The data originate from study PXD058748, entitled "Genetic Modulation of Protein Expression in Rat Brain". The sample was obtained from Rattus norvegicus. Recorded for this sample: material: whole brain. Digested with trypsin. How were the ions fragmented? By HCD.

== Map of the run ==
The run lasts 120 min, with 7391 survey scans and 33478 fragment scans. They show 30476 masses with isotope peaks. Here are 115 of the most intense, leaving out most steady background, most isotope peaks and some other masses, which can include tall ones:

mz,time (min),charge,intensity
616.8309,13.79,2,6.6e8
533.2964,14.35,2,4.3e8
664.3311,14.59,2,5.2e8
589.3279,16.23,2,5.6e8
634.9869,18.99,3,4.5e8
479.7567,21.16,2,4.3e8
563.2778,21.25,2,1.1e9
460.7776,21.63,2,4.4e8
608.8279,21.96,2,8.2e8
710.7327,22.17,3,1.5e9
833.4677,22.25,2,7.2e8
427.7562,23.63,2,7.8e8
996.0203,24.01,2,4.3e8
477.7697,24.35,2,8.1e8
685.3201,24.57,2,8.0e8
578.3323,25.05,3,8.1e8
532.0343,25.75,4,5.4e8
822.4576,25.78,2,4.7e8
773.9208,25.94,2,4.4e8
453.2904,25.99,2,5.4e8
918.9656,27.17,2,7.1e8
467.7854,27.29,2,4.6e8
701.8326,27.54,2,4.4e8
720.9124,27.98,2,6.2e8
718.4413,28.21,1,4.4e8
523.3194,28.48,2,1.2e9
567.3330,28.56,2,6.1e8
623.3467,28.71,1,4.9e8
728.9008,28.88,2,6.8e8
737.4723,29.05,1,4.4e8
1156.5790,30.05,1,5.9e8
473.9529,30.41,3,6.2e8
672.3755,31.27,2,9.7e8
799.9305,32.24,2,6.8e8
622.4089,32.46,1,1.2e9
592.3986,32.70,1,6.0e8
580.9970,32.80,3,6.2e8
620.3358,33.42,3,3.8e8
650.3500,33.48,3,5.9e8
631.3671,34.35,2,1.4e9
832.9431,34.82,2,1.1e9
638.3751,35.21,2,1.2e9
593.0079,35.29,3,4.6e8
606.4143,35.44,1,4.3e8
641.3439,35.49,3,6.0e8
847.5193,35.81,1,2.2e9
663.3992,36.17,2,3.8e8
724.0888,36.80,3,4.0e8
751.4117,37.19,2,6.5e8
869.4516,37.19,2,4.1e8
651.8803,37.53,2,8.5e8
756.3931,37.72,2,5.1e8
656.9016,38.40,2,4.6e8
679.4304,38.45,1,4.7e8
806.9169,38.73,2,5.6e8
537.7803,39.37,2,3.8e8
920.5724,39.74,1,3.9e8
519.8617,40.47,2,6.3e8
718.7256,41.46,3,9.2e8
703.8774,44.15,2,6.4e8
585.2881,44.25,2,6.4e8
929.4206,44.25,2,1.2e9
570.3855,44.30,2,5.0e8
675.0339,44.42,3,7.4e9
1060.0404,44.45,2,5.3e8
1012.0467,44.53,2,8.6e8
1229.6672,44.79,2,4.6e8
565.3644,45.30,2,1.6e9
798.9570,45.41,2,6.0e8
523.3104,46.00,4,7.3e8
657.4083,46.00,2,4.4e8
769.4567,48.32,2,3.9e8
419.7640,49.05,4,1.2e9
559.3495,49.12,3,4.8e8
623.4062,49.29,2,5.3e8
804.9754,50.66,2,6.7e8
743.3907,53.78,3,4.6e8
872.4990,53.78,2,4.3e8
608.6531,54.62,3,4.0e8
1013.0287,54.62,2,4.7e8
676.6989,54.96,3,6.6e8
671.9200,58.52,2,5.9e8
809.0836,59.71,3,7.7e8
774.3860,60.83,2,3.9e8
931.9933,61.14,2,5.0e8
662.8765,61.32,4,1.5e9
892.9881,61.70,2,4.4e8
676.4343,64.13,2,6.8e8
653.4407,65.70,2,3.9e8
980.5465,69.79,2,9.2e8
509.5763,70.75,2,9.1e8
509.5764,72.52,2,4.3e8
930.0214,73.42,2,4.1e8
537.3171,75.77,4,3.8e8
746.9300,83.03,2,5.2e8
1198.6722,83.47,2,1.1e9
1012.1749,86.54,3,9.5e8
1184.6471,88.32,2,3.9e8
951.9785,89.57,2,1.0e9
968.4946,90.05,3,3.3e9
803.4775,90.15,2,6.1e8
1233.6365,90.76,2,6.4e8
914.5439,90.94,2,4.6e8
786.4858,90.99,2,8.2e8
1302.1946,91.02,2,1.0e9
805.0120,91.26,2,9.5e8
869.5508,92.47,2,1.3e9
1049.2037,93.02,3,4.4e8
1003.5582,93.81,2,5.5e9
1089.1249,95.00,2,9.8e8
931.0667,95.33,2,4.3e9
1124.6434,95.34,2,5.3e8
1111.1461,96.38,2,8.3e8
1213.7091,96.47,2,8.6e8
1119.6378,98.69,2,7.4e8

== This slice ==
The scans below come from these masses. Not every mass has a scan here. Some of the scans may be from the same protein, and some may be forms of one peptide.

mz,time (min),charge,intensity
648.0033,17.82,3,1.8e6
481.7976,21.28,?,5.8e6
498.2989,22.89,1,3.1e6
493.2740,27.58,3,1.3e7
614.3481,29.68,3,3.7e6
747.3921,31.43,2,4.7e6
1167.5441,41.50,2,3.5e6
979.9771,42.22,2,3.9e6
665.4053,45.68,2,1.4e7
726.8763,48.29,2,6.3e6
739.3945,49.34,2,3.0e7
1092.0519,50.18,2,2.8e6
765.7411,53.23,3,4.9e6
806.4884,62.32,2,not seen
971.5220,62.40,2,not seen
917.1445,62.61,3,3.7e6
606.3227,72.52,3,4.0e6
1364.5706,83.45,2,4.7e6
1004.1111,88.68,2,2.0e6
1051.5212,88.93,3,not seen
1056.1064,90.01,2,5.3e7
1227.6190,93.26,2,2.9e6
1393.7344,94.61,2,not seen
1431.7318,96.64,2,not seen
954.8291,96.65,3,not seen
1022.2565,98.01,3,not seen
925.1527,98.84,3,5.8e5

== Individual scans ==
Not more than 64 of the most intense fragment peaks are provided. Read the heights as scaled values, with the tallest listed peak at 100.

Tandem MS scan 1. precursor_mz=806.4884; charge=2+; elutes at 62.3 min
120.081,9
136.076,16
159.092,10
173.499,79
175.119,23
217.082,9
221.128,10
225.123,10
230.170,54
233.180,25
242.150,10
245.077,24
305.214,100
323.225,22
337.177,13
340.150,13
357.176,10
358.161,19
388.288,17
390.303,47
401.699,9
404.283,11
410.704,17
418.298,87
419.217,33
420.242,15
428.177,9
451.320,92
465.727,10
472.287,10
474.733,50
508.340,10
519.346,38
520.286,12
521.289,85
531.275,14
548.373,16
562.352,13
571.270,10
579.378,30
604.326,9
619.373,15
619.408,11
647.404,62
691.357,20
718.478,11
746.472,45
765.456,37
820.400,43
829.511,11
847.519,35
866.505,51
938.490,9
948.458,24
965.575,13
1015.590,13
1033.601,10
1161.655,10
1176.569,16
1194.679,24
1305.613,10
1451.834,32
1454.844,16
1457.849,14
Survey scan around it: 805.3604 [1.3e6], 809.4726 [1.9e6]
First choice: (tmtpro)-ITQVTWQK(tmtpro)
Confidence: almost certain, 99%
Source protein: Nectin-1 (Nectin1, A6J3U6)
Labelled peaks: immonium W (159.09), tag ion (305.21), a1+ (390.30), b1+ (418.30), y1+ (451.32), b2+ (519.35), y2-NH3+ (562.35), y2+ (579.38), a3+ (619.41), b3+ (647.40), a4+ (718.48), b4+ (746.47), y3+ (765.46), b5-H2O+ (829.51), b5+ (847.52), y4+ (866.51), y5+ (965.58), b6-H2O+ (1015.59), b6+ (1033.60), b7+ (1161.66), y7+ (1194.68)

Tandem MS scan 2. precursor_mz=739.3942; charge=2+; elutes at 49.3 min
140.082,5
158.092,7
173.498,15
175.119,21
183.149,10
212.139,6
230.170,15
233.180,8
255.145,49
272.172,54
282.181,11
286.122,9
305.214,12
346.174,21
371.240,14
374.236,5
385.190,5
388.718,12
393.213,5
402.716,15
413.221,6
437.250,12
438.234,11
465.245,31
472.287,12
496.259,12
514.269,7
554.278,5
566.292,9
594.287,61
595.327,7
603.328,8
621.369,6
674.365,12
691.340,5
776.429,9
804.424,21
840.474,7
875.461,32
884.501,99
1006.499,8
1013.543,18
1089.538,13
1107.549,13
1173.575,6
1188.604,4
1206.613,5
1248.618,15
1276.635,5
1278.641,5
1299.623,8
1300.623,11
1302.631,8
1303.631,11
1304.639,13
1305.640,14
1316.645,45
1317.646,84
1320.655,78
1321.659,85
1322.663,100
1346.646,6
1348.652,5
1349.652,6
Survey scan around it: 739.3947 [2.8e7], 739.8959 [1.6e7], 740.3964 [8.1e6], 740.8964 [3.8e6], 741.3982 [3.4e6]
First choice: (tmtpro)-C(cam)EPIAMTVPR
Confidence: almost certain, 99%
Source protein: Coronin-1A (Coro1a, Q91ZN1)
Labelled peaks: y1-NH3+ (158.09), y1+ (175.12), y2-NH3+ (255.15), y2+ (272.17), internal-PIA (282.18), tag ion (305.21), y3+ (371.24), internal-PIAM (413.22), a1+ (437.25), b1+ (465.25), y4+ (472.29), internal-PIAMT (514.27), a2+ (566.29), b2+ (594.29), y5+ (603.33), y6+ (674.37), b3+ (691.34), a4+ (776.43), b4+ (804.42), b5+ (875.46), y8+ (884.50), b6+ (1006.50), y9+ (1013.54), b7-H2O+ (1089.54), b7+ (1107.55), b8-H2O+ (1188.60), b8+ (1206.61)

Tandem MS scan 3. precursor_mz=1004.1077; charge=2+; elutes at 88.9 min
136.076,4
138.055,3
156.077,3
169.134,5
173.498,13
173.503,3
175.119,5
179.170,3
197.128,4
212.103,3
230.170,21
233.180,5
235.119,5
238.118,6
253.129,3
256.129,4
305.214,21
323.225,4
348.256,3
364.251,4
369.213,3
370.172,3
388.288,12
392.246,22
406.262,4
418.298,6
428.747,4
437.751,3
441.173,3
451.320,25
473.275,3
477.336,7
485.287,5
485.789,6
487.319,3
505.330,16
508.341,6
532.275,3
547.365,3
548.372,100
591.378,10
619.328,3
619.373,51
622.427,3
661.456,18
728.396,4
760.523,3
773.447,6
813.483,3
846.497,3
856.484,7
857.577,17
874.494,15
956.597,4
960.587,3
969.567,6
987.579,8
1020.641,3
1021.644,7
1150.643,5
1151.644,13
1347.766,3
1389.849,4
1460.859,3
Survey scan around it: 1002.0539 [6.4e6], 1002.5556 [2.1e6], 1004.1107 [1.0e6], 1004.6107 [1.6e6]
First choice: (tmtpro)-SLNPGTIYPVLPK(tmtpro)
Confidence: almost certain, 99%
Source protein: Sodium-dependent multivitamin transporter (Slc5a6, O70247)
Labelled peaks: immonium Y (136.08), internal-PV-CO (169.13), internal-PV (197.13), internal-NP (212.10), internal-PGT-H2O (238.12), internal-PGT (256.13), tag ion (305.21), a1+ (364.25), internal-PGTI (369.21), internal-NPGT (370.17), b1+ (392.25), y1+ (451.32), internal-IYPV (473.28), a2+ (477.34), b2-H2O+ (487.32), b2+ (505.33), internal-PGTIY (532.28), y2+ (548.37), a3+ (591.38), b3+ (619.37), y3+ (661.46), y4+ (760.52), b5+ (773.45), a6+ (846.50), b6-H2O+ (856.48), y5+ (857.58), b6+ (874.49), b7-H2O+ (969.57), b7+ (987.58), y6+ (1020.64), b8+ (1150.64)

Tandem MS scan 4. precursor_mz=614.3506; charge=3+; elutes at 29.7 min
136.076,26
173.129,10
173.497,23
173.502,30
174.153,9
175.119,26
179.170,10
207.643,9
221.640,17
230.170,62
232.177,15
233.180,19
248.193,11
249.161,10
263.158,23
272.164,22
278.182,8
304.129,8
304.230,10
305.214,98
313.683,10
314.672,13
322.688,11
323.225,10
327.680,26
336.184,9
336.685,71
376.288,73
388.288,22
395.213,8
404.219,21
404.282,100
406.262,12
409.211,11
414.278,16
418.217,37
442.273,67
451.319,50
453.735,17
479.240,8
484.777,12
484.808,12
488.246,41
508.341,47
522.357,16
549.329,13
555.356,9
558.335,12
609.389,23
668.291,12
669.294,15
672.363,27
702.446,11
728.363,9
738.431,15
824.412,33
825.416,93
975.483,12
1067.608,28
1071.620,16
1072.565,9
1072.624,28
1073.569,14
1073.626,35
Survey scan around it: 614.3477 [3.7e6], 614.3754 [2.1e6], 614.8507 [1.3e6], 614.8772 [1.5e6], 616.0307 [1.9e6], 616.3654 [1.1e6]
First choice: (tmtpro)-HVAC(cam)GISLVGTPGLR
Confidence: about even, 45%
Source protein: Similar to RIKEN cDNA 2510049I19 (Predicted), isoform CRA_b (RGD1561287_predicted, A6K9Q0), if the peptide is right
Labelled peaks: y1+ (175.12), b1++ (221.64), y5-H2O++ (263.16), y5++ (272.16), tag ion (305.21), a1+ (414.28), b1+ (442.27)

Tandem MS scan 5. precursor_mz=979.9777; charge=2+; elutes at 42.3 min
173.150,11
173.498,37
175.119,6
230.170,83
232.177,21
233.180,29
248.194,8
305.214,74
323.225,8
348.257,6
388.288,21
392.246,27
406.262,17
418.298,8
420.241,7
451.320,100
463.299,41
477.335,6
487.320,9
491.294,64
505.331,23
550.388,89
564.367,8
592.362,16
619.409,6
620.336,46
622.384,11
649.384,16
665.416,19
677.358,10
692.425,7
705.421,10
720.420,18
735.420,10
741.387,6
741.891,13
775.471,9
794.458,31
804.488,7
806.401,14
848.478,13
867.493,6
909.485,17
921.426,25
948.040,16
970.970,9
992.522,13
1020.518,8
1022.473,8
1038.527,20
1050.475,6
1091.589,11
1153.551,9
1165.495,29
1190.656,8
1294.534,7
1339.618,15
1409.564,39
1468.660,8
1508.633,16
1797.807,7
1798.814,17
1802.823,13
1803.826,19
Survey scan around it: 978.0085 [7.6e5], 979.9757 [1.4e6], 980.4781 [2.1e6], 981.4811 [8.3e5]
First choice: (tmtpro)-WEGEDEDEDVK(tmtpro)
Confidence: almost certain, 99%
Source protein: Eukaryotic translation initiation factor 3 subunit J (Eif3j, A0JPM9)
Labelled peaks: tag ion (305.21), y1+ (451.32), a1+ (463.30), b1+ (491.29), y2+ (550.39), b2+ (620.34), y3+ (665.42), b3+ (677.36), y4+ (794.46), b4+ (806.40), y5+ (909.49), b5+ (921.43), prec-H2O++ (970.97), y6-H2O+ (1020.52), a6+ (1022.47), y6+ (1038.53), b6+ (1050.48), y7+ (1153.55), b7+ (1165.50), b8+ (1294.53), y9+ (1339.62), b9+ (1409.56), y10+ (1468.66), b10+ (1508.63)

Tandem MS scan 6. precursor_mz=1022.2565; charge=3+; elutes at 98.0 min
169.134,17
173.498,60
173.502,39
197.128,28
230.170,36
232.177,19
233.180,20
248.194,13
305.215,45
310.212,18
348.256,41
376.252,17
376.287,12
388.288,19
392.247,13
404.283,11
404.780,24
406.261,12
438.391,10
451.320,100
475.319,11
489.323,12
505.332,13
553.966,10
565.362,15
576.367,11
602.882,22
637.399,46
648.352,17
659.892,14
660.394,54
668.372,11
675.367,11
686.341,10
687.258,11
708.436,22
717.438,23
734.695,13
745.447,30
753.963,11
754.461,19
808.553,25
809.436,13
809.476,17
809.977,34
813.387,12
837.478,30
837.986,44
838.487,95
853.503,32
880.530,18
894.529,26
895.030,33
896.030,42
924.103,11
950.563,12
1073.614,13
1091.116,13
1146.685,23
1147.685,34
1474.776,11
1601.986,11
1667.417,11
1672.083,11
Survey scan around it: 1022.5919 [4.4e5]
First choice: (tmtpro)-AK(tmtpro)PALDDLGQGLMPVLEAWK(tmtpro)
Confidence: almost certain, 99%
Source protein: Apolipoprotein A-I (Apoa1, P04639)
Labelled peaks: tag ion (305.22), internal-PVL (310.21), a1+ (348.26), b1+ (376.25), b2++ (404.78), y1+ (451.32), b6++ (602.88), y2+ (637.40), b7++ (660.39), y3+ (708.44), b9++ (745.45), b2+ (808.55), b10++ (809.48), y4+ (837.48), b11++ (837.99), b12++ (894.53), b12++ M+1 (895.03), y5+ (950.56), y7+ (1146.69)

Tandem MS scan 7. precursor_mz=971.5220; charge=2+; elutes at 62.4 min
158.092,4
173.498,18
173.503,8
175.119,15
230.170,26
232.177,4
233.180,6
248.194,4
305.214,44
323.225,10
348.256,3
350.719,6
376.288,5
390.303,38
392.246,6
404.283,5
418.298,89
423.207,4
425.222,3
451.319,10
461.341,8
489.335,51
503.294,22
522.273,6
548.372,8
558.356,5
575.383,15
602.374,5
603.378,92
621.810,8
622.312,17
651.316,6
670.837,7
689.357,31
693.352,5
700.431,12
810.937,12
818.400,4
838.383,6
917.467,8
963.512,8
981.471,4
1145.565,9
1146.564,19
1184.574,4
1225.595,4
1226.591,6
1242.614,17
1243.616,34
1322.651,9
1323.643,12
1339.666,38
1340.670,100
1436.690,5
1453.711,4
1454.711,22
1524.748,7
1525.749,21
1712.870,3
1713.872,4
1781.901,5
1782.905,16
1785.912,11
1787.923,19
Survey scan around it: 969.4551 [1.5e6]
First choice: (tmtpro)-LANPPPMVEGEGLASR
Confidence: almost certain, 99%
Source protein: Ankyrin-3 (Ank3, O70511)
Labelled peaks: y1-NH3+ (158.09), y1+ (175.12), tag ion (305.21), a1+ (390.30), b1+ (418.30), internal-PPPM (423.21), internal-PPMV (425.22), a2+ (461.34), b2+ (489.34), y5+ (503.29), internal-PPPMV (522.27), a3+ (575.38), b3+ (603.38), y12++ (621.81), internal-PPPMVE (651.32), y7+ (689.36), b4+ (700.43), y8+ (818.40), y9+ (917.47), y11+ (1145.57), y12-NH3+ (1225.60), y12-NH3+ M+1 (1226.59), y12+ (1242.61), y13-NH3+ (1322.65), y13-NH3+ M+1 (1323.64), y13+ (1339.67), y14-NH3+ (1436.69), y14+ (1453.71), y15+ (1524.75)

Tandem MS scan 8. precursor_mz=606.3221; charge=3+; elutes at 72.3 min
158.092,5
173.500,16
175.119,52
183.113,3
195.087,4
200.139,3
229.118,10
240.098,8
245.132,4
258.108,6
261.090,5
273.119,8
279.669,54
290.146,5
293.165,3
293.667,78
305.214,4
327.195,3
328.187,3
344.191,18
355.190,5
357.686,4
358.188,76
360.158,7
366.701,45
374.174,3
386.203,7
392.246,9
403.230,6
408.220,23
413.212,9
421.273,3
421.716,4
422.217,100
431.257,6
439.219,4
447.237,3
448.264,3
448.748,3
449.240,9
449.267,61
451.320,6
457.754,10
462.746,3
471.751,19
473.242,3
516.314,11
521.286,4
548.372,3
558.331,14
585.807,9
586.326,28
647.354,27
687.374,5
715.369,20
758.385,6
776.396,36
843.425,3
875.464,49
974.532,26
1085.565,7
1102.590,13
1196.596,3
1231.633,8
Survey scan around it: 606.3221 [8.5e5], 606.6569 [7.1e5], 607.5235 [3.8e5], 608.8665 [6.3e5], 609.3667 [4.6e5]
First choice: (tmtpro)-SGHEQVVEMLLDR
Confidence: almost certain, 99%
Source protein: Ankyrin-3 (Ank3, O70511)
Labelled peaks: y1-NH3+ (158.09), y1+ (175.12), internal-GH (195.09), internal-VE (229.12), internal-EQ-H2O (240.10), internal-ML (245.13), internal-EQ (258.11), internal-EM (261.09), y2-NH3+ (273.12), y2+ (290.15), b3++ (293.67), tag ion (305.21), internal-VVE (328.19), b4++ (358.19), internal-VEM (360.16), internal-EML (374.17), y3-NH3+ (386.20), b1+ (392.25), y3+ (403.23), b5-H2O++ (413.21), a2+ (421.27), b5++ (422.22), b2-H2O+ (431.26), b2+ (449.27), b6-H2O++ (462.75), b6++ (471.75), internal-VEML (473.24), y4+ (516.31), b7++ (521.29), a3+ (558.33), b8++ (585.81), b3+ (586.33), y5+ (647.35), a4+ (687.37), b4+ (715.37), y6-H2O+ (758.39), y6+ (776.40), b5+ (843.43), y7+ (875.46), y8+ (974.53), y9-NH3+ (1085.57), y9+ (1102.59), y10+ (1231.63)

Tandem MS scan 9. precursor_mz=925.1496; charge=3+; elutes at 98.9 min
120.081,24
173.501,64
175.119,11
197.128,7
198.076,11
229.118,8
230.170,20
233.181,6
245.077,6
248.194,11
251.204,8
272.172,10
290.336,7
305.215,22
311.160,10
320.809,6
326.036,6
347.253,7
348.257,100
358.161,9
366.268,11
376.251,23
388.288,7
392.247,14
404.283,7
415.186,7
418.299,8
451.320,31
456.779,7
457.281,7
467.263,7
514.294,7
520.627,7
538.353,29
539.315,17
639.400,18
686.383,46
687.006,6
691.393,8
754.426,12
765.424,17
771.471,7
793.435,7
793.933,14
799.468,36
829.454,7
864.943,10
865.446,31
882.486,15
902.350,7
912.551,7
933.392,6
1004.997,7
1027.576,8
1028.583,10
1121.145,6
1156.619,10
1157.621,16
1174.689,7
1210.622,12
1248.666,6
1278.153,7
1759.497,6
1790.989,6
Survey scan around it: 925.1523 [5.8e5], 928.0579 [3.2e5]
First choice: (tmtpro)-AYFILDEFLM(ox)GGDVQDTSK(tmtpro)
Confidence: almost certain, 99%
Source protein: Adaptor related protein complex 1 subunit sigma 1 (Ap1s1, A0ABK0LEE5)
Labelled peaks: immonium F (120.08), internal-LD (229.12), internal-DE (245.08), tag ion (305.22), a1+ (348.26), internal-LDE (358.16), b1+ (376.25), y1+ (451.32), y2+ (538.35), b2+ (539.32), y3+ (639.40), b3+ (686.38), y4+ (754.43), a4+ (771.47), b4+ (799.47), y5+ (882.49), b5+ (912.55), b6+ (1027.58), b6+ M+1 (1028.58), b7+ (1156.62), y9+ (1210.62)

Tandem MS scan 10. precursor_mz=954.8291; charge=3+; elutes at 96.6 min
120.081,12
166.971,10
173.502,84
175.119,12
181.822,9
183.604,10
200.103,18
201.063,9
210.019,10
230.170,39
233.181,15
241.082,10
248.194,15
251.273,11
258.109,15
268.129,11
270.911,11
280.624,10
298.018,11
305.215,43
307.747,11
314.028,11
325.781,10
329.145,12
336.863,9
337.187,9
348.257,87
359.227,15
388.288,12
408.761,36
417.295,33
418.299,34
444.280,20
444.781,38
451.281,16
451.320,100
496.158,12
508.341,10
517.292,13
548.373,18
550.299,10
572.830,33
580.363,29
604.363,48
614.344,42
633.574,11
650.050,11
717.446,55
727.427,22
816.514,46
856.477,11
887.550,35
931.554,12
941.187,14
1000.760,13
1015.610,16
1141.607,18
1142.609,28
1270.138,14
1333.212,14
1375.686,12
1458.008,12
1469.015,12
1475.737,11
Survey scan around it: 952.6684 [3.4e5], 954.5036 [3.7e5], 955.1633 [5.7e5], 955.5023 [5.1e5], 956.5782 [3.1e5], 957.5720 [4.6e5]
First choice: (tmtpro)-AVEIVAQEMVTDMPSTFEEK(tmtpro)
Confidence: highly likely, 90%
Source protein: Sterol carrier protein 2 (Scp2, P11915)
Labelled peaks: immonium F (120.08), tag ion (305.22), internal-AQE (329.15), a1+ (348.26), y1+ (451.32), y2+ (580.36), b3+ (604.36), b4+ (717.45), b5+ (816.51), y4+ (856.48), b6+ (887.55), b7+ (1015.61), y7+ (1141.61)

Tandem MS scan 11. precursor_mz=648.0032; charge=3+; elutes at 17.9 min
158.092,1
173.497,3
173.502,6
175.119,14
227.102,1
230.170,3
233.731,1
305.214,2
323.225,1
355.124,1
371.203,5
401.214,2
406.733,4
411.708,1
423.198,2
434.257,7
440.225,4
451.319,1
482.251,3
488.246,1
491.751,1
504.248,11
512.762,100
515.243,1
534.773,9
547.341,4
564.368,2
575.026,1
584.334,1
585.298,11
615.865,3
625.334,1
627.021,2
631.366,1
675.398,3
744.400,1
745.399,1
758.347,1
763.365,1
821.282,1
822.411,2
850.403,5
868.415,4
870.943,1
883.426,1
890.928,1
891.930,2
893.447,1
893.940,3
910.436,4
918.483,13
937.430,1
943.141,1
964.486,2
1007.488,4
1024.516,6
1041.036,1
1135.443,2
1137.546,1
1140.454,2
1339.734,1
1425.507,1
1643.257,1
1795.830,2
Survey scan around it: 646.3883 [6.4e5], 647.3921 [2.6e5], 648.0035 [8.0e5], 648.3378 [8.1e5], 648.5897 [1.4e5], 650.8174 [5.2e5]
First choice: (tmtpro)-ELQQDPGERPSPER
Confidence: almost certain, 99%
Source protein: Serine/threonine-protein phosphatase 4 regulatory subunit 1 (Ppp4r1, Q8VI02)
Labelled peaks: y1-NH3+ (158.09), y1+ (175.12), internal-PE (227.10), tag ion (305.21), y6++ (371.20), y3+ (401.21), b1+ (434.26), internal-PGER (440.23), y4+ (488.25), y9-NH3++ (504.25), y9++ (512.76), b2+ (547.34), y5+ (585.30), b3+ (675.40), y8-NH3+ (910.44), b5+ (918.48), y9-NH3+ (1007.49), y9+ (1024.52)

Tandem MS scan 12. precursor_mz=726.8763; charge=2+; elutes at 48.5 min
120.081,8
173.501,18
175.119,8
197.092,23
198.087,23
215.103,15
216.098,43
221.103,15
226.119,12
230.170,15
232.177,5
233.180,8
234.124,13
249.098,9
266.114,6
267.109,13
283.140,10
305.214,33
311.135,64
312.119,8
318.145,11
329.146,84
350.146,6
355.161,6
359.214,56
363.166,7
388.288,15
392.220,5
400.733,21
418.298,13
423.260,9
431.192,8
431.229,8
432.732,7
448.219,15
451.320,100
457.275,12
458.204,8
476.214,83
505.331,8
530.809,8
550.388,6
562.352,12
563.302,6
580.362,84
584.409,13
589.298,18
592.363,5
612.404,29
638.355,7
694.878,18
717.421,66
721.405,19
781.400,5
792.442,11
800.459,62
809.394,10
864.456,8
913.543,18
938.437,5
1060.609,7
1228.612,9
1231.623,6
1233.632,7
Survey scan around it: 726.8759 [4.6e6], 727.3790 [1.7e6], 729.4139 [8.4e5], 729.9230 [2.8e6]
First choice: (ac)-ATNFLM(ox)HEK(tmtpro)
Confidence: almost certain, 99%
Source protein: Elongation factor 1-delta (Eef1d, Q68FR9)
Labelled peaks: immonium F (120.08), b2-H2O+ (197.09), internal-TN-H2O (198.09), b2+ (215.10), internal-TN (216.10), internal-HE-H2O (249.10), internal-HE (267.11), tag ion (305.21), b3-H2O+ (311.14), b3-NH3+ (312.12), b3+ (329.15), internal-TNF (363.17), y4-CH4SO++ (400.73), y4++ (432.73), a4+ (448.22), y1+ (451.32), b4-H2O+ (458.20), b4+ (476.21), y2-H2O+ (562.35), y2+ (580.36), b5+ (589.30), prec-CH4SO++ (694.88), y3+ (717.42), y4-CH4SO+ (800.46), b7-CH4SO+ (809.39), y4+ (864.46), y5-CH4SO+ (913.54), b8-CH4SO+ (938.44), y6-CH4SO+ (1060.61)

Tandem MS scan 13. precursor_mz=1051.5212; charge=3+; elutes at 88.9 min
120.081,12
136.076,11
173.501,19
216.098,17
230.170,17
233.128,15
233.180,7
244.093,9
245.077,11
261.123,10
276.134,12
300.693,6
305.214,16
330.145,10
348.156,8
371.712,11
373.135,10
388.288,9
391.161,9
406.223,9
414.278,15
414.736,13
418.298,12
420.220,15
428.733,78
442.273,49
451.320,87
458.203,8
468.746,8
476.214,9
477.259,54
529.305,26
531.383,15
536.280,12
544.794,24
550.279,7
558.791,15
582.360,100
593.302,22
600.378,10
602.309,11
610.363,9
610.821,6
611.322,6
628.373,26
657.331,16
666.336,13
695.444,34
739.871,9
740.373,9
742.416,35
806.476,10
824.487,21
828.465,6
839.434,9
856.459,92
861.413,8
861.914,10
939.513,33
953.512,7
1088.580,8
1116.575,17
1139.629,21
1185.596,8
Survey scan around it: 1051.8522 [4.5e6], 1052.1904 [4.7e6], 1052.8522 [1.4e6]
First choice: (tmtpro)-HSVNNPYSQFQDEYSLDEIMK(tmtpro)
Confidence: almost certain, 99%
Source protein: Sterol carrier protein 2 (Scp2, P11915)
Labelled peaks: immonium F (120.08), immonium Y (136.08), internal-SQ (216.10), internal-PY-CO (233.13), internal-QD (244.09), internal-DE (245.08), internal-PY (261.12), internal-QF (276.13), tag ion (305.21), internal-PYS-H2O (330.15), internal-PYS (348.16), b4++ (371.71), internal-QDE (373.14), internal-FQD (391.16), a1+ (414.28), b5-NH3++ (420.22), b5++ (428.73), b1+ (442.27), y1+ (451.32), b6-NH3++ (468.75), internal-PYSQ (476.21), b6++ (477.26), b2+ (529.31), b7-NH3++ (550.28), b7++ (558.79), y2+ (582.36), b8-H2O++ (593.30), a3+ (600.38), b8++ (602.31), b3-H2O+ (610.36), b3+ (628.37), b9-H2O++ (657.33), b9++ (666.34), y3+ (695.44), b10++ (739.87), b10++ M+1 (740.37), b4+ (742.42), y4-H2O+ (806.48), y4+ (824.49), a5+ (828.47), b5-NH3+ (839.43), b5+ (856.46), b12++ (861.41), b12++ M+1 (861.91), y5+ (939.51), b6+ (953.51), a7+ (1088.58), b7+ (1116.58), y7+ (1139.63), b8-H2O+ (1185.60)

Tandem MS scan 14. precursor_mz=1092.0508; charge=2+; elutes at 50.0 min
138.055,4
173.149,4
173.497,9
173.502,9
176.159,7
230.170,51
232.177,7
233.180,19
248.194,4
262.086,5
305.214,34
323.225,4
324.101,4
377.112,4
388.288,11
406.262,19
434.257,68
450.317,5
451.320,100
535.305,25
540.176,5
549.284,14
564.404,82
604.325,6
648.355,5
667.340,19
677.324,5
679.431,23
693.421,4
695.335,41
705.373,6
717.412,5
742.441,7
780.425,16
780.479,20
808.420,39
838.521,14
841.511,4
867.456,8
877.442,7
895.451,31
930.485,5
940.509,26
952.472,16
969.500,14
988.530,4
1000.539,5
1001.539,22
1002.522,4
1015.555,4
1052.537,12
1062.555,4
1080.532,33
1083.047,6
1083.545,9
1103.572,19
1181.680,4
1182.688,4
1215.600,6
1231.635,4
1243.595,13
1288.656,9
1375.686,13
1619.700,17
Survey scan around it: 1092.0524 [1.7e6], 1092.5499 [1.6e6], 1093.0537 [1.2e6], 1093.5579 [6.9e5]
First choice: (tmtpro)-ETC(cam)LSGQYC(cam)TDIK(tmtpro)
Confidence: almost certain, 99%
Source protein: Rho GTPase-activating protein 5 (Arhgap5, A6HBI5)
Labelled peaks: internal-TC(cam) (262.09), tag ion (305.21), internal-YC(cam) (324.10), internal-C(cam)TD (377.11), a1+ (406.26), b1+ (434.26), y1+ (451.32), b2+ (535.31), internal-YC(cam)TD (540.18), y2+ (564.40), a3+ (667.34), b3-H2O+ (677.32), y3+ (679.43), b3+ (695.34), a4+ (780.43), y4+ (780.48), b4+ (808.42), a5+ (867.46), b5-H2O+ (877.44), b5+ (895.45), y5+ (940.51), b6+ (952.47), a7+ (1052.54), b7+ (1080.53), prec-H2O++ (1083.05), prec-NH3++ (1083.55), y6+ (1103.57), a8+ (1215.60), y7+ (1231.64), b8+ (1243.60), y8+ (1288.66), y9+ (1375.69), b11+ (1619.70)

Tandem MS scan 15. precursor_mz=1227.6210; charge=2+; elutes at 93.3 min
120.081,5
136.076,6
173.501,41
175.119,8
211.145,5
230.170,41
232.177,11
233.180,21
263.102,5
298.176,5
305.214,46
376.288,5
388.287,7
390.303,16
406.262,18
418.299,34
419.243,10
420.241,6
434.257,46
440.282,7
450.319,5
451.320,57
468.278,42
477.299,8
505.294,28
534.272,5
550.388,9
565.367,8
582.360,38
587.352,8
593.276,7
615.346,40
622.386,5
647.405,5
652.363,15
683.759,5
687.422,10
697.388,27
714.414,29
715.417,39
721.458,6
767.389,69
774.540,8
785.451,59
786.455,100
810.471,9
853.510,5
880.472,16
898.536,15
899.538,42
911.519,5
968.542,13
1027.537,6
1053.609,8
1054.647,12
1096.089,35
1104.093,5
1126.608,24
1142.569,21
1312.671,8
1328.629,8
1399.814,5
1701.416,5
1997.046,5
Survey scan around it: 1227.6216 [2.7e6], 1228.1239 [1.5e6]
First choice: (tmtpro)-EAFDLFDADGTGTIDMK(tmtpro)
Confidence: almost certain, 99%
Source protein: Centrin 2 (Cetn2, G3V9W0)
Labelled peaks: immonium F (120.08), tag ion (305.21), a1+ (406.26), b1+ (434.26), y1+ (451.32), a2+ (477.30), b2+ (505.29), y2+ (582.36), b3+ (652.36), y3+ (697.39), b4+ (767.39), y4+ (810.47), b5+ (880.47), y5+ (911.52), y6+ (968.54), b6+ (1027.54), y8+ (1126.61), b7+ (1142.57), y10+ (1312.67), b9+ (1328.63)

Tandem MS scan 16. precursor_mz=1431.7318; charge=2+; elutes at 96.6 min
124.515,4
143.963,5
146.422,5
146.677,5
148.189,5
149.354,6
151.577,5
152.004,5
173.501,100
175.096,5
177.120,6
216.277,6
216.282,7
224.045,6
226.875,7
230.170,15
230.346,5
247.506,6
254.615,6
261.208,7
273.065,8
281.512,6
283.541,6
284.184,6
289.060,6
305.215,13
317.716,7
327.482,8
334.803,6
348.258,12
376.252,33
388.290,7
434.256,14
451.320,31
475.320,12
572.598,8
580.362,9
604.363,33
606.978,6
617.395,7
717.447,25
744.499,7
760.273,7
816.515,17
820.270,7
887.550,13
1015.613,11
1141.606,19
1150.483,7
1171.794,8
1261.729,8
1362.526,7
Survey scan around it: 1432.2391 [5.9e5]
Same neutral mass as scan 10, in a different charge state and at about the same time. The peaks in common include scan 10's b3+, b4+, b5+, b6+, b7+, y1+, y2+ and y7+.
First choice: (tmtpro)-AVEIVAQEMVTDMPSTFEEK(tmtpro)
Confidence: highly likely, 90%
Source protein: Sterol carrier protein 2 (Scp2, P11915)
Labelled peaks: tag ion (305.22), a1+ (348.26), b1+ (376.25), y1+ (451.32), b2+ (475.32), y2+ (580.36), b3+ (604.36), b4+ (717.45), b5+ (816.52), b6+ (887.55), b7+ (1015.61), y7+ (1141.61)

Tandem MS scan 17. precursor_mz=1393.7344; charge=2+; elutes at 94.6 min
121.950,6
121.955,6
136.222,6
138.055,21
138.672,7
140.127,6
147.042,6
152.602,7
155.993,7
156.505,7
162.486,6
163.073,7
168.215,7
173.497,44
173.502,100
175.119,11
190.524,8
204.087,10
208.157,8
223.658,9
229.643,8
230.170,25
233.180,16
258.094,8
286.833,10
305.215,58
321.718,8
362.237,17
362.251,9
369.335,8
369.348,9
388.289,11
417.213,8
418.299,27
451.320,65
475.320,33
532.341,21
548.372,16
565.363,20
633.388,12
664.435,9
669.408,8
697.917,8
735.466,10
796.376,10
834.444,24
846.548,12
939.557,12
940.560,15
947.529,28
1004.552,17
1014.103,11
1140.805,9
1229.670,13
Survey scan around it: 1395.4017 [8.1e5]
First choice: (tmtpro)-GIGMGNLGPAGMGMEGIGFGINK(tmtpro)
Confidence: almost certain, 99%
Source protein: Heterogeneous nuclear ribonucleoprotein M (Hnrnpm, Q62826)
Labelled peaks: tag ion (305.22), b1+ (362.24), y1+ (451.32), b2+ (475.32), b3+ (532.34), y2+ (565.36), y4+ (735.47), b6+ (834.44), y6+ (939.56), b7+ (947.53), b8+ (1004.55), b11+ (1229.67)

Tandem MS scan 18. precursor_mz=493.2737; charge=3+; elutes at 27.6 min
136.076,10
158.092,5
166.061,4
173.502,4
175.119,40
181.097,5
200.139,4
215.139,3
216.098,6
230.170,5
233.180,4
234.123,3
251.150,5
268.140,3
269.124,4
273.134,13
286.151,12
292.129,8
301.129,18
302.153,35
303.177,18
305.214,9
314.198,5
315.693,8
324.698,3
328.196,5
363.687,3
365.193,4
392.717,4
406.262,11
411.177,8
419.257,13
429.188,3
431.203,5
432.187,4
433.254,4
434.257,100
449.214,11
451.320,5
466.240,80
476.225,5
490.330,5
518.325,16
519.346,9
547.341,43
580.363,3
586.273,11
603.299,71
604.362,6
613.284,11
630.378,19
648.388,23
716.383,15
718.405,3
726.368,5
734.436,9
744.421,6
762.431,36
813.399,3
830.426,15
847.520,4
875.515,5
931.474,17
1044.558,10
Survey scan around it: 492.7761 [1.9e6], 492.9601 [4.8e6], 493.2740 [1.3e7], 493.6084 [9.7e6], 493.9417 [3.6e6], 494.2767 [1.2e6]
First choice: (tmtpro)-EITNIHYQR
Confidence: almost certain, 99%
Source protein: Contactin-1 (Cntn1, Q63198)
Labelled peaks: immonium Y (136.08), y1-NH3+ (158.09), y1+ (175.12), internal-IT (215.14), internal-TN (216.10), internal-IH (251.15), internal-HY-CO (273.13), y2-NH3+ (286.15), internal-YQ (292.13), internal-HY (301.13), y4++ (302.15), y2+ (303.18), tag ion (305.21), internal-NIH (365.19), a1+ (406.26), internal-HYQ (429.19), b1+ (434.26), y3-NH3+ (449.21), y3+ (466.24), a2+ (519.35), b2+ (547.34), y4-NH3+ (586.27), y4+ (603.30), b3-H2O+ (630.38), b3+ (648.39), y5+ (716.38), a4+ (734.44), b4-H2O+ (744.42), b4+ (762.43), y6-NH3+ (813.40), y6+ (830.43), a5+ (847.52), b5+ (875.52), y7+ (931.47), y8+ (1044.56)

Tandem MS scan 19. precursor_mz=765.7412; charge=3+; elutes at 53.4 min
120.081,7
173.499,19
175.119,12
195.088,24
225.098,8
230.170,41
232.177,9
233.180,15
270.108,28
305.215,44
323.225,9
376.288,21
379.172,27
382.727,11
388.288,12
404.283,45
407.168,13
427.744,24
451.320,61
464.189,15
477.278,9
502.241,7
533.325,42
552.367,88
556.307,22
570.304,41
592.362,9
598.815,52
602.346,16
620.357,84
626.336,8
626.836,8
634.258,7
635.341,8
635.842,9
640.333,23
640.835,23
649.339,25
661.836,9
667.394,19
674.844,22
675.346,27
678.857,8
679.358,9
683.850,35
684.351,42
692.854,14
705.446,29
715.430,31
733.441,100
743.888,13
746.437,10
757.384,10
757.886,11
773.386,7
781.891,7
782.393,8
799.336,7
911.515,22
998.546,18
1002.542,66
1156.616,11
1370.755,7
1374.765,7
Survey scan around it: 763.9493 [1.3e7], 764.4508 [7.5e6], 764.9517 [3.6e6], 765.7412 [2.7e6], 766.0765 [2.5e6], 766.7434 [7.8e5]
First choice: (tmtpro)-VESLPGDHGTSFPDTK(tmtpro)
Confidence: almost certain, 99%
Source protein: F-box only protein 6 (Fbxo6, Q923V4)
Labelled peaks: immonium F (120.08), internal-HG (195.09), internal-PGD (270.11), tag ion (305.22), a1+ (376.29), y4++ (382.73), b1+ (404.28), internal-PGDH (407.17), y1+ (451.32), internal-PGDHG (464.19), b2+ (533.33), y2+ (552.37), b8++ (570.30), a3+ (592.36), b9++ (598.82), b3-H2O+ (602.35), b3+ (620.36), b10-H2O++ (640.33), b10-H2O++ M+1 (640.84), b10++ (649.34), y3+ (667.39), b11-H2O++ (683.85), b11-H2O++ M+1 (684.35), b11++ (692.85), a4+ (705.45), b4-H2O+ (715.43), b4+ (733.44), y4-H2O+ (746.44), b12-H2O++ (757.38), b12-H2O++ M+1 (757.89), y12-NH3++ (773.39), y12++ (781.89), y12++ M+1 (782.39), y5+ (911.52), y6+ (998.55), b7+ (1002.54), y8+ (1156.62)

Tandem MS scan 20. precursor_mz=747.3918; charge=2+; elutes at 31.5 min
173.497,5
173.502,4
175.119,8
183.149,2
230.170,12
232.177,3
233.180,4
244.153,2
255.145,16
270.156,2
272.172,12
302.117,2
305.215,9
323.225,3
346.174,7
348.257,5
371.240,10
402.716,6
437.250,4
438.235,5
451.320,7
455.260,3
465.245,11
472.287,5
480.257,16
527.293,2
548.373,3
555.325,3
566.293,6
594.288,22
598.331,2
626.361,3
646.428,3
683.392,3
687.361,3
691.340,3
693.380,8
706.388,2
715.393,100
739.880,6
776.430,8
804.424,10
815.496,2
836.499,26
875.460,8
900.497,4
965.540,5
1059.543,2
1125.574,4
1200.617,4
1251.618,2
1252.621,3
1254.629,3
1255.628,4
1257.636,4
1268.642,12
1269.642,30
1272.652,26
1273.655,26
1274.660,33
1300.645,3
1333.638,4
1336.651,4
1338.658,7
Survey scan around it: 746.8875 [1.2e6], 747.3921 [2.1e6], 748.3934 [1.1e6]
Relative to scan 2, the neutral mass is about 16.00 Da heavier. Recurring here: that scan's b2+, b3+, b4+, b5+, y1+, y2+, y3+ and y4+. Shifted by that mass: scan 2's y8+ to 900.50.
First choice: (tmtpro)-C(cam)EPIAM(ox)TVPR
Confidence: almost certain, 99%
Source protein: Coronin-1A (Coro1a, Q91ZN1)
Labelled peaks: y1+ (175.12), y2-NH3+ (255.15), y2+ (272.17), tag ion (305.22), y3+ (371.24), a1+ (437.25), y4-NH3+ (455.26), b1+ (465.25), y4+ (472.29), y5-CH4SO+ (555.33), a2+ (566.29), b2+ (594.29), y6-CH4SO+ (626.36), b3+ (691.34), prec-CH4SO++ (715.39), a4+ (776.43), b4+ (804.42), y8-CH4SO+ (836.50), b5+ (875.46), y8+ (900.50), y9-CH4SO+ (965.54), b7-CH4SO+ (1059.54)

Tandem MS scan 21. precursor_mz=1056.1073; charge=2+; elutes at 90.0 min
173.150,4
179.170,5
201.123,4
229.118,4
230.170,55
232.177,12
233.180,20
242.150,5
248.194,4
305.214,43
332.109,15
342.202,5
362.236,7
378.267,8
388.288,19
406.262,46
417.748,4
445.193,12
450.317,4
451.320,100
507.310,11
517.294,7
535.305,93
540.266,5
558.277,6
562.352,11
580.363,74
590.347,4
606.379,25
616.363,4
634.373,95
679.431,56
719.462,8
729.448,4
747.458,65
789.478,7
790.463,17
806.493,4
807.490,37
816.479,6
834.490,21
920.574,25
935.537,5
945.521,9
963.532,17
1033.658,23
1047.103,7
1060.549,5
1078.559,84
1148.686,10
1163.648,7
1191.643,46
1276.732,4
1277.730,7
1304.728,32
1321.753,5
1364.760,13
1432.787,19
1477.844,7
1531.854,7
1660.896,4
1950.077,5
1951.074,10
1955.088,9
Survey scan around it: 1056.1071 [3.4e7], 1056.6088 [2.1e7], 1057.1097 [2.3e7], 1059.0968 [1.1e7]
First choice: (tmtpro)-TEVLSEDLLQVEK(tmtpro)
Confidence: almost certain, 99%
Source protein: Rho GTPase-activating protein 44 (Arhgap44, F1LQX4)
Labelled peaks: internal-LS (201.12), internal-EV (229.12), internal-LQ (242.15), tag ion (305.21), internal-SED (332.11), internal-EVL (342.20), a1+ (378.27), b1+ (406.26), internal-LSED (445.19), y1+ (451.32), a2+ (507.31), b2-H2O+ (517.29), b2+ (535.31), y2-H2O+ (562.35), y2+ (580.36), a3+ (606.38), b3-H2O+ (616.36), b3+ (634.37), y3+ (679.43), a4+ (719.46), b4-H2O+ (729.45), b4+ (747.46), y4-H2O+ (789.48), y4-NH3+ (790.46), a5+ (806.49), y4+ (807.49), b5-H2O+ (816.48), b5+ (834.49), y5+ (920.57), a6+ (935.54), b6-H2O+ (945.52), b6+ (963.53), y6+ (1033.66), prec-H2O++ (1047.10), b7-H2O+ (1060.55), b7+ (1078.56), y7+ (1148.69), a8+ (1163.65), b8+ (1191.64), a9+ (1276.73), y8+ (1277.73), b9+ (1304.73), y9+ (1364.76), b10+ (1432.79), y10+ (1477.84), b11+ (1531.85), b12+ (1660.90)

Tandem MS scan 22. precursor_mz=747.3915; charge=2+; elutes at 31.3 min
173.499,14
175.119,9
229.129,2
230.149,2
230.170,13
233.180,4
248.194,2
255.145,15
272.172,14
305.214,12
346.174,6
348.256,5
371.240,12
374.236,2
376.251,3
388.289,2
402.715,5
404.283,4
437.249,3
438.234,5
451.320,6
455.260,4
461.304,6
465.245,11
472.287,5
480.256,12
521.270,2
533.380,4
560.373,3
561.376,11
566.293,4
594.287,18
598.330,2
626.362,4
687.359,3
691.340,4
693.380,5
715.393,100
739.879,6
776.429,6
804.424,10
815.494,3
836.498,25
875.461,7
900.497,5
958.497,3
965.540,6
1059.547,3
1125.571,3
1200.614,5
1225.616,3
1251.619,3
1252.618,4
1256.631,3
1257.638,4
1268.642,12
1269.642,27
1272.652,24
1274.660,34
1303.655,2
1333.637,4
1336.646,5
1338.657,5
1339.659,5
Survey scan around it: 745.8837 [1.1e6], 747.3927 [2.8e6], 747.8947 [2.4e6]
Same precursor as scan 20 and at about the same time. Recurring here: that scan's b3+, b4+, b5+, y1+, y2+, y3+, y4+ and y8+.
First choice: (tmtpro)-C(cam)EPIAM(ox)TVPR
Confidence: almost certain, 99%
Source protein: Coronin-1A (Coro1a, Q91ZN1)
Labelled peaks: y1+ (175.12), y2-NH3+ (255.15), y2+ (272.17), tag ion (305.21), y3+ (371.24), a1+ (437.25), y4-NH3+ (455.26), b1+ (465.25), y4+ (472.29), a2+ (566.29), b2+ (594.29), y6-CH4SO+ (626.36), b3+ (691.34), prec-CH4SO++ (715.39), a4+ (776.43), b4+ (804.42), y8-CH4SO+ (836.50), b5+ (875.46), y8+ (900.50), b6-CH4SO+ (958.50), y9-CH4SO+ (965.54), b7-CH4SO+ (1059.55)

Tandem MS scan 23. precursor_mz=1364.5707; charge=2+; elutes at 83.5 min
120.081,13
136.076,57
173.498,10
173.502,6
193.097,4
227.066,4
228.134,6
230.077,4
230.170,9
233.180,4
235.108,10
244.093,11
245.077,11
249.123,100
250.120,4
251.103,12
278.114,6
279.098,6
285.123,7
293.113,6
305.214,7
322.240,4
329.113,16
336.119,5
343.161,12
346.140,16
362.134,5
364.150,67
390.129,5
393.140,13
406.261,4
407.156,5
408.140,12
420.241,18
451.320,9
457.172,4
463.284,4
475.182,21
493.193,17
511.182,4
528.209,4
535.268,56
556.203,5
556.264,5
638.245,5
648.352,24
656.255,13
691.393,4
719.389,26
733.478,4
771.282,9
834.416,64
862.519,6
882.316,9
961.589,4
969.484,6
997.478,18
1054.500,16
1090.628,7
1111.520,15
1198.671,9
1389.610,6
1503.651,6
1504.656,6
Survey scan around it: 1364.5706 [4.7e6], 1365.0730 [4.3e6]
First choice: (tmtpro)-DDLADYGGYDGGYVQDYEDFM(ox)
Confidence: highly likely, 90%
Source protein: Eukaryotic translation initiation factor 3 subunit J (Eif3j, A0JPM9)
Labelled peaks: immonium F (120.08), immonium Y (136.08), internal-DGG (230.08), y2-CH4SO+ (249.12), internal-YGG (278.11), tag ion (305.21), internal-DYG (336.12), internal-VQD (343.16), y3-CH4SO+ (364.15), internal-DYE-H2O (390.13), internal-DYGG (393.14), internal-QDY (407.16), internal-DYE (408.14), b1+ (420.24), y4-CH4SO+ (493.19), b2+ (535.27), b3+ (648.35), y5-CH4SO+ (656.26), a4+ (691.39), b4+ (719.39), y6-CH4SO+ (771.28), b5+ (834.42), a6+ (969.48), b6+ (997.48), b7+ (1054.50), b8+ (1111.52), b10+ (1389.61), b12+ (1503.65), b12+ M+1 (1504.66)

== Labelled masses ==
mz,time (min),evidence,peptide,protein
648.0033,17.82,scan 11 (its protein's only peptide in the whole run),(tmtpro)-ELQQDPGERPSPER,Ppp4r1 (rests on one peptide)
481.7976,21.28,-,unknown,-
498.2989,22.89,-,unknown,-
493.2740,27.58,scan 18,(tmtpro)-EITNIHYQR,Cntn1
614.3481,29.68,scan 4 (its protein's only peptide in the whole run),(tmtpro)-HVAC(cam)GISLVGTPGLR (only a guess),"Similar to RIKEN cDNA 2510049I19 (Predicted), isoform CRA_b (A6K9Q0), if the peptide is right (rests on one peptide)"
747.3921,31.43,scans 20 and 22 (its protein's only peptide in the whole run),(tmtpro)-C(cam)EPIAM(ox)TVPR,Coro1a (rests on one peptide)
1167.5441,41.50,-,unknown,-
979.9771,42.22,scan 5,(tmtpro)-WEGEDEDEDVK(tmtpro),Eif3j
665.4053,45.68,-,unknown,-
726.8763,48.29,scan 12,(ac)-ATNFLM(ox)HEK(tmtpro),Eef1d
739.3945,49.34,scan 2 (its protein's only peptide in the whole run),(tmtpro)-C(cam)EPIAMTVPR,Coro1a (rests on one peptide)
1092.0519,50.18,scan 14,(tmtpro)-ETC(cam)LSGQYC(cam)TDIK(tmtpro),Arhgap5
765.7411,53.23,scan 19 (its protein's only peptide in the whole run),(tmtpro)-VESLPGDHGTSFPDTK(tmtpro),Fbxo6 (rests on one peptide)
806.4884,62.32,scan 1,(tmtpro)-ITQVTWQK(tmtpro),Nectin1
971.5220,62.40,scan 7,(tmtpro)-LANPPPMVEGEGLASR,Ank3
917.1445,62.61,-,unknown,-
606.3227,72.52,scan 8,(tmtpro)-SGHEQVVEMLLDR,Ank3
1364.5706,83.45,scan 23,(tmtpro)-DDLADYGGYDGGYVQDYEDFM(ox),Eif3j
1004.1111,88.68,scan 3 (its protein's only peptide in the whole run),(tmtpro)-SLNPGTIYPVLPK(tmtpro),Slc5a6 (rests on one peptide)
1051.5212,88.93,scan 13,(tmtpro)-HSVNNPYSQFQDEYSLDEIMK(tmtpro),Scp2
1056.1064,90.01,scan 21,(tmtpro)-TEVLSEDLLQVEK(tmtpro),Arhgap44
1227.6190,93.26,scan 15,(tmtpro)-EAFDLFDADGTGTIDMK(tmtpro),Cetn2
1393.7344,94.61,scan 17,(tmtpro)-GIGMGNLGPAGMGMEGIGFGINK(tmtpro),Hnrnpm
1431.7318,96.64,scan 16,(tmtpro)-AVEIVAQEMVTDMPSTFEEK(tmtpro),Scp2
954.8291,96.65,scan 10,(tmtpro)-AVEIVAQEMVTDMPSTFEEK(tmtpro),Scp2
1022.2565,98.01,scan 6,(tmtpro)-AK(tmtpro)PALDDLGQGLMPVLEAWK(tmtpro),Apoa1
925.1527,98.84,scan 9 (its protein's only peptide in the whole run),(tmtpro)-AYFILDEFLM(ox)GGDVQDTSK(tmtpro),Ap1s1 (rests on one peptide)

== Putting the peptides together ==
- Scans 5 and 23: 2 peptides of Eukaryotic translation initiation factor 3 subunit J (Eif3j, A0JPM9). These scans cover residues 40-50 and 239-259 of its 259 residues.
- Scans 7 and 8: 2 peptides of Ankyrin-3 (Ank3, O70511). These scans cover residues 319-331 and 1038-1053 of its 2622 residues.
- Scans 10, 13 and 16: 2 peptides of Sterol carrier protein 2 (Scp2, P11915). These scans cover residues 191-211 and 251-270 of its 547 residues.